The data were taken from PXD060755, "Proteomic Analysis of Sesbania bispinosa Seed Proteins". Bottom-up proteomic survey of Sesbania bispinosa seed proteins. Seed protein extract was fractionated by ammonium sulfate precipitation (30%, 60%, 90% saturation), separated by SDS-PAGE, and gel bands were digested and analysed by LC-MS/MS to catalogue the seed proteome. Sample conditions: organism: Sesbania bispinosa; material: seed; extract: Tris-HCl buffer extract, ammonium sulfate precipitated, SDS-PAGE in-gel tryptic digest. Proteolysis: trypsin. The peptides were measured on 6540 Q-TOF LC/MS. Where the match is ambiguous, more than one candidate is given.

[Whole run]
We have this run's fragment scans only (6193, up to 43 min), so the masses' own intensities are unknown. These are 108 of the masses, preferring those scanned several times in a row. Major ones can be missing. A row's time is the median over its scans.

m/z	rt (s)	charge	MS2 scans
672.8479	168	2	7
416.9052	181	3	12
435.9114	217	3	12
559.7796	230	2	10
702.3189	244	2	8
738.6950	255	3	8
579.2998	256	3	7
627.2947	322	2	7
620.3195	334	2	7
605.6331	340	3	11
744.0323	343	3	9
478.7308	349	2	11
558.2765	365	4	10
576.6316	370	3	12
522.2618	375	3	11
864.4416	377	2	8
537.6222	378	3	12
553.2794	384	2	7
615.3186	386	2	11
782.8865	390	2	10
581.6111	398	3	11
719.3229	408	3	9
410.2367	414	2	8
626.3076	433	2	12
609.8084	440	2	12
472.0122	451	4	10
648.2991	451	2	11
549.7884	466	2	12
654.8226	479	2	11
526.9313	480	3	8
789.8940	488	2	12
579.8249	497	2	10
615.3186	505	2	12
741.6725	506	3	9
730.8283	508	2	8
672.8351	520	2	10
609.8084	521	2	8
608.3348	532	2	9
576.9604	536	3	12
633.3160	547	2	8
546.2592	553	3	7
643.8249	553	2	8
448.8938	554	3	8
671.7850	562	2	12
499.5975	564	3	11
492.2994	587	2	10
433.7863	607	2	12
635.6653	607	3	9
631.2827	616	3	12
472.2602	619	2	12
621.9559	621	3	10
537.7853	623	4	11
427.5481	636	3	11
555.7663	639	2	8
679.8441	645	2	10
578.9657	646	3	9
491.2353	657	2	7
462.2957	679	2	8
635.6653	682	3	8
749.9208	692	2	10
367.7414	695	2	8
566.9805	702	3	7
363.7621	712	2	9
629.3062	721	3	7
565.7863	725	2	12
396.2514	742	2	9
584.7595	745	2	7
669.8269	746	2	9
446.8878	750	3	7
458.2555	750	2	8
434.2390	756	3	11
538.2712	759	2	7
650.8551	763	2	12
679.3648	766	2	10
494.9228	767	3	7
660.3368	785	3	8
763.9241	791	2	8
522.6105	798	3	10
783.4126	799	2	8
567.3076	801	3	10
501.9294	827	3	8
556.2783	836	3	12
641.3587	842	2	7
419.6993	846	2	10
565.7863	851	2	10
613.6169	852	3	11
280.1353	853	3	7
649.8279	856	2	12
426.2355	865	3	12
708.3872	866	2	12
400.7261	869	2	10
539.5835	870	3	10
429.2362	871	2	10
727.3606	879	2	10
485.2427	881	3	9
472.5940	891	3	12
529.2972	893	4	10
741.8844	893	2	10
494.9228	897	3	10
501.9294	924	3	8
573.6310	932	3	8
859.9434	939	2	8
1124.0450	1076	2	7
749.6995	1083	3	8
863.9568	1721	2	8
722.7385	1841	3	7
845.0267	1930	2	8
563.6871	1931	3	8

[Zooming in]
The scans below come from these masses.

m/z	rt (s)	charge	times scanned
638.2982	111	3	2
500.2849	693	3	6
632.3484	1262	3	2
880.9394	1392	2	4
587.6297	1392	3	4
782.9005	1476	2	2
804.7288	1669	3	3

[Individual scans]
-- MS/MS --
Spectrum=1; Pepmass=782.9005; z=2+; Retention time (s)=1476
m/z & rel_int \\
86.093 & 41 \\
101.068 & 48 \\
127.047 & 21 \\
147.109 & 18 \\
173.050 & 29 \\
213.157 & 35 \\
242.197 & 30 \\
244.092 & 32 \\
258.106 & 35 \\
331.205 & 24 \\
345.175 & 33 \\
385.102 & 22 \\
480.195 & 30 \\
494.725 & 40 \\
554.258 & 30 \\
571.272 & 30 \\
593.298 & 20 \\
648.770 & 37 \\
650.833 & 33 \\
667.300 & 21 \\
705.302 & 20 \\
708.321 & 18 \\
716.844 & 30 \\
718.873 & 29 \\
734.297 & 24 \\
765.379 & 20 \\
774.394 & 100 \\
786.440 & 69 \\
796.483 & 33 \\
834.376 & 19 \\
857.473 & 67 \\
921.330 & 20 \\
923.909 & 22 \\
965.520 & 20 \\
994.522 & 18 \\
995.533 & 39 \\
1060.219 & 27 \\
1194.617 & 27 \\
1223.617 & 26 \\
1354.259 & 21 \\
Annotation: {"y3": 331.205, "y8": 786.440, "y9": 857.473, "y10": 994.522, "y12": 1194.617, "y14²⁺": 718.873, "b2": 258.106, "b5": 571.272, "b6": 708.321, "a1": 101.068, "p-NH3²⁺": 774.394, "immonium L/I": 86.093}
Peptide matches:
  QEIAEHAAAALEGVR: near certain, 99%

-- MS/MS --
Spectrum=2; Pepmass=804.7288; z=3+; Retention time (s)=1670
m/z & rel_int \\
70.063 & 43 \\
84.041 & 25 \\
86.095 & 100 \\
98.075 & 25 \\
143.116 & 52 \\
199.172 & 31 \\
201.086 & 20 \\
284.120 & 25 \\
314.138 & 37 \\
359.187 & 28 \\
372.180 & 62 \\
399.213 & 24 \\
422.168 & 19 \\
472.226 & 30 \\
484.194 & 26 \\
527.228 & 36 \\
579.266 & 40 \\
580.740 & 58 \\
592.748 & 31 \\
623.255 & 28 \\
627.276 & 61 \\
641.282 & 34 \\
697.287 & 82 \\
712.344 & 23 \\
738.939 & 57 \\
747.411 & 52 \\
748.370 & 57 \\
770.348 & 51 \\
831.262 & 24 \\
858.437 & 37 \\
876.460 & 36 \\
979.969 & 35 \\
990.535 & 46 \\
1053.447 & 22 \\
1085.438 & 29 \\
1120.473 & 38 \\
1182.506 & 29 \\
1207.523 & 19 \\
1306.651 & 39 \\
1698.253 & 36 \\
Annotation: {"y7": 747.411, "y8": 876.460, "y16²⁺": 858.437, "y18²⁺": 979.969, "b13²⁺": 712.344, "a2": 143.116, "internal-PGE": 284.120, "internal-SLSA": 359.187, "internal-DKQ": 372.180, "internal-PGEEA": 484.194, "internal-PWDKQD": 770.348, "immonium P": 70.063, "immonium E-H2O": 84.041, "immonium L/I": 86.095}
Peptide matches:
  GIPWDKQDPGEEAIESLSAELK: toss-up, 60%

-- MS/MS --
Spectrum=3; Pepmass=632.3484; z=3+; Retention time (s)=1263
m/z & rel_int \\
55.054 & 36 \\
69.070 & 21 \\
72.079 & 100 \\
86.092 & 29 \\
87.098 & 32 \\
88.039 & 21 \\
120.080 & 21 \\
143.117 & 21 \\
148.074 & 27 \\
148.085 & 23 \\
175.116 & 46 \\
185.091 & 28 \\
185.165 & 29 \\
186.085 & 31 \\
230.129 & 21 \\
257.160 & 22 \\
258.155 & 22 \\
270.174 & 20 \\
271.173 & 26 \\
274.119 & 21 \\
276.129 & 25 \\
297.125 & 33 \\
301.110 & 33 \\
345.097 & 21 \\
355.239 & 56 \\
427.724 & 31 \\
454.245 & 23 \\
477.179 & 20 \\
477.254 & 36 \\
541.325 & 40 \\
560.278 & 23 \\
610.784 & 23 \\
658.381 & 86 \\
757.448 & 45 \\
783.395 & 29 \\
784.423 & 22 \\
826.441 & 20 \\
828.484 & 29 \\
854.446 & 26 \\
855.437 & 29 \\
Annotation: {"y1": 175.116, "y6": 658.381, "y7": 757.448, "y8": 828.484, "b3": 355.239, "b7": 783.395, "b8": 854.446, "b8²⁺": 427.724, "b9²⁺": 477.254, "y2-NH3": 271.173, "b2-NH3²⁺": 120.080, "a8": 826.441, "internal-GQ": 186.085, "internal-GQD": 301.110, "immonium V": 72.079, "immonium D": 88.039}
Peptide matches:
  RVVGQDQAVNAVAEAVLR: very likely, 90%

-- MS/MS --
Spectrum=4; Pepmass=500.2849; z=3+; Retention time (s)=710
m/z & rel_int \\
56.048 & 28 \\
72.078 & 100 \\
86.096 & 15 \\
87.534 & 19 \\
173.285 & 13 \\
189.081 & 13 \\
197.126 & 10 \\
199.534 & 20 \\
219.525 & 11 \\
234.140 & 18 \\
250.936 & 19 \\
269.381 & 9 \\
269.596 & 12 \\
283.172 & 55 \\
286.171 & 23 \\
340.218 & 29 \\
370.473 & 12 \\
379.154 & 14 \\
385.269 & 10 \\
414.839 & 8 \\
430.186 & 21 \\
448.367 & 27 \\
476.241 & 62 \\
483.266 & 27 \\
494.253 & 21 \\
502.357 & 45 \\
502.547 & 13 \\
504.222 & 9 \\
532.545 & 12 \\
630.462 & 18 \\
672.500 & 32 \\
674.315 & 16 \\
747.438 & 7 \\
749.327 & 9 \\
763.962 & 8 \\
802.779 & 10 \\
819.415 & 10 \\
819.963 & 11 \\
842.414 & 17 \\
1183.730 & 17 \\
Annotation: no assignments
Peptide matches: unidentified

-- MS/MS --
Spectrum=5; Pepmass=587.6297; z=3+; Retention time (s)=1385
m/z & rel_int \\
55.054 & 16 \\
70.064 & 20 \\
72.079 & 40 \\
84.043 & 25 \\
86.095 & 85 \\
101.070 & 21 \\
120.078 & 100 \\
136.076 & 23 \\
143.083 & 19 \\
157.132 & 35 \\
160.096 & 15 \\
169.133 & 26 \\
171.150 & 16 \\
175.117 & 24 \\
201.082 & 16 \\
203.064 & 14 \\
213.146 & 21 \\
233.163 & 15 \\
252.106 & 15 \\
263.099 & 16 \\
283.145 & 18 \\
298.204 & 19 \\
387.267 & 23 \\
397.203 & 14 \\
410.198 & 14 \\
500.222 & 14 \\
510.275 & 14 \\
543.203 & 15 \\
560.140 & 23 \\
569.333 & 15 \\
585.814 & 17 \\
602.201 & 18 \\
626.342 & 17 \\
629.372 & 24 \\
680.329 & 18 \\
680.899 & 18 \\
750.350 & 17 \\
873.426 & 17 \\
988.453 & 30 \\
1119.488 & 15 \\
Annotation: {"y1": 175.117, "y3": 387.267, "y5": 629.372, "y7": 873.426, "y8": 988.453, "b6": 626.342, "y11-NH3²⁺": 680.329, "a2": 157.132, "internal-AE": 201.082, "internal-FD": 263.099, "immonium V": 72.079, "immonium E-H2O": 84.043, "immonium L/I": 86.095, "immonium Q": 101.070, "immonium F": 120.078}
Peptide matches:
  ALAEQLFDDENQLVR: very likely, 90%

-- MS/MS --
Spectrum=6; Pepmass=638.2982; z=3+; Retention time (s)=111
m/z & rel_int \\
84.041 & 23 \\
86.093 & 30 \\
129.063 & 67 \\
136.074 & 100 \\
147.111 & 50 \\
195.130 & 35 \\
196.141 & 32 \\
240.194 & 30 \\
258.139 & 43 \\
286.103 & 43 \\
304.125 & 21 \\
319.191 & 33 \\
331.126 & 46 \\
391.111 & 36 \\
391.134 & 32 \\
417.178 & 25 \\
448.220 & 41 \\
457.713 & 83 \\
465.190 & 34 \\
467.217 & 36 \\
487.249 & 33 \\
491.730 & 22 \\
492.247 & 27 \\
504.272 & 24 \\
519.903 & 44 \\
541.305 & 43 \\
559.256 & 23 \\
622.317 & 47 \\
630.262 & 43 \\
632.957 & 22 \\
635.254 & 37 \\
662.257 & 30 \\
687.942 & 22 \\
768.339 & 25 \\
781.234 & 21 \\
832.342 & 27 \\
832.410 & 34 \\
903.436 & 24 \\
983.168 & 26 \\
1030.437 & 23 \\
Annotation: {"y1": 147.111, "y3": 319.191, "y6": 622.317, "y8²⁺": 457.713, "b4-H2O": 467.217, "b7-NH3": 768.339, "b9-NH3²⁺": 491.730, "immonium E-H2O": 84.041, "immonium Y": 136.074}
Peptide matches:
  QQLDGKDVDYEATMATK: very likely, 90%

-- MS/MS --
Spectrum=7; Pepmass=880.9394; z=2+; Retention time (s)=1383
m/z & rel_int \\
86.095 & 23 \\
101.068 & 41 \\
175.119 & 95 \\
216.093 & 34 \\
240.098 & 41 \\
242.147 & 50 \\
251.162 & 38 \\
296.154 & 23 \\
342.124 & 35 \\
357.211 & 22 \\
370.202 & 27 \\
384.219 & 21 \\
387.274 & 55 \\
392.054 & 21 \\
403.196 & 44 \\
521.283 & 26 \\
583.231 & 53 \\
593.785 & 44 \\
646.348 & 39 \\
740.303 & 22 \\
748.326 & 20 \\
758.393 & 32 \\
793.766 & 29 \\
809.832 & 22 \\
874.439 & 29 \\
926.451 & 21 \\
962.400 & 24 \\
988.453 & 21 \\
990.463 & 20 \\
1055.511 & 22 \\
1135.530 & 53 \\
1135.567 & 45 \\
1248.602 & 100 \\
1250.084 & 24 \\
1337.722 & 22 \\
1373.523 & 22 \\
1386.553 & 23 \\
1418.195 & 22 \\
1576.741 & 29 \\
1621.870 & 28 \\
Same neutral mass as scan 5, at another charge and at about the same time. Recurring here: scan 5's y1, y3 and y8.
Annotation: {"y1": 175.119, "y3": 387.274, "y6": 758.393, "y8": 988.453, "y9": 1135.530, "y10": 1248.602, "y13": 1576.741, "immonium L/I": 86.095, "immonium Q": 101.068}
Peptide matches:
  ALAEQLFDDENQLVR: near certain, 99%

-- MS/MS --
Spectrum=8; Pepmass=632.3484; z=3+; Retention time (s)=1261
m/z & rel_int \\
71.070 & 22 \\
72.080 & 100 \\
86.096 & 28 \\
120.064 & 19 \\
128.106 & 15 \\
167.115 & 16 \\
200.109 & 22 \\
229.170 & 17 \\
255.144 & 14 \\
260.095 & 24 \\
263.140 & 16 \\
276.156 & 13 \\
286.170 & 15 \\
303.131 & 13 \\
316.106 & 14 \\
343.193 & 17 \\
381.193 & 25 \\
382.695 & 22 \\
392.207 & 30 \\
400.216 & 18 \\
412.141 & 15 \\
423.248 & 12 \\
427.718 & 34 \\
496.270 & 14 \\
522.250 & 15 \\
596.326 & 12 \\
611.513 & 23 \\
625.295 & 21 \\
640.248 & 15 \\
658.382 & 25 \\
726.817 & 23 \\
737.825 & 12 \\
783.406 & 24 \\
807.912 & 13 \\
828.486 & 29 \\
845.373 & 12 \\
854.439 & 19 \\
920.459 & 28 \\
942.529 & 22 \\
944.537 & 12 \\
The same precursor as scan 3 and at about the same time. The peaks in common include scan 3's b7, b8, y6 and y8.
Annotation: {"y6": 658.382, "y8": 828.486, "y9": 942.529, "b7": 783.406, "b7²⁺": 392.207, "b8": 854.439, "immonium V": 72.080, "immonium L/I": 86.096}
Peptide matches:
  RVVGQDQAVNAVAEAVLR: very likely, 85%

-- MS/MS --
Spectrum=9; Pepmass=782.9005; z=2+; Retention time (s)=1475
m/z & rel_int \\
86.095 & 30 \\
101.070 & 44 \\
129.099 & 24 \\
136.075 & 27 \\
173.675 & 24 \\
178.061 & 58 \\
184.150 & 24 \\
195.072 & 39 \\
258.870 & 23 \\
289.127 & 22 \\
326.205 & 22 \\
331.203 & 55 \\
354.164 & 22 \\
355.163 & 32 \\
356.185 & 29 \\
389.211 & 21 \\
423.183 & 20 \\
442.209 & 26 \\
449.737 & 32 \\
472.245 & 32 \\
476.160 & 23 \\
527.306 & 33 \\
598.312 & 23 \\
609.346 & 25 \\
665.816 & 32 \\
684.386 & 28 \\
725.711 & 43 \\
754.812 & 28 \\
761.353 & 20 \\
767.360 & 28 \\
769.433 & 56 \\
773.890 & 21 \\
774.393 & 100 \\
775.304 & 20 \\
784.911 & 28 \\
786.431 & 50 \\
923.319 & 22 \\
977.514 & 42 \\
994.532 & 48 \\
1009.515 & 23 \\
Same precursor as scan 1 and at about the same time. Recurring here: scan 1's y3, y8 and y10.
Annotation: {"y3": 331.203, "y8": 786.431, "y10": 994.532, "y8-NH3": 769.433, "y10-NH3": 977.514, "b3-NH3": 354.164, "b7-H2O": 761.353, "a1": 101.070, "p-H2O²⁺": 773.890, "p-NH3²⁺": 774.393, "immonium L/I": 86.095}
Peptide matches:
  QEIAEHAAAALEGVR: toss-up, 60%
  LSHRTLAYFPGM[+15.9949]R: long shot, 5%
Different peptides fit this precursor.

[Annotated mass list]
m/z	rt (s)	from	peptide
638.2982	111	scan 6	QQLDGKDVDYEATMATK
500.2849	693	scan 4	no label
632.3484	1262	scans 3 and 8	RVVGQDQAVNAVAEAVLR
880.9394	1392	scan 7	ALAEQLFDDENQLVR
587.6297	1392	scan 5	ALAEQLFDDENQLVR
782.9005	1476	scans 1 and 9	QEIAEHAAAALEGVR
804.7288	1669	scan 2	GIPWDKQDPGEEAIESLSAELK (uncertain)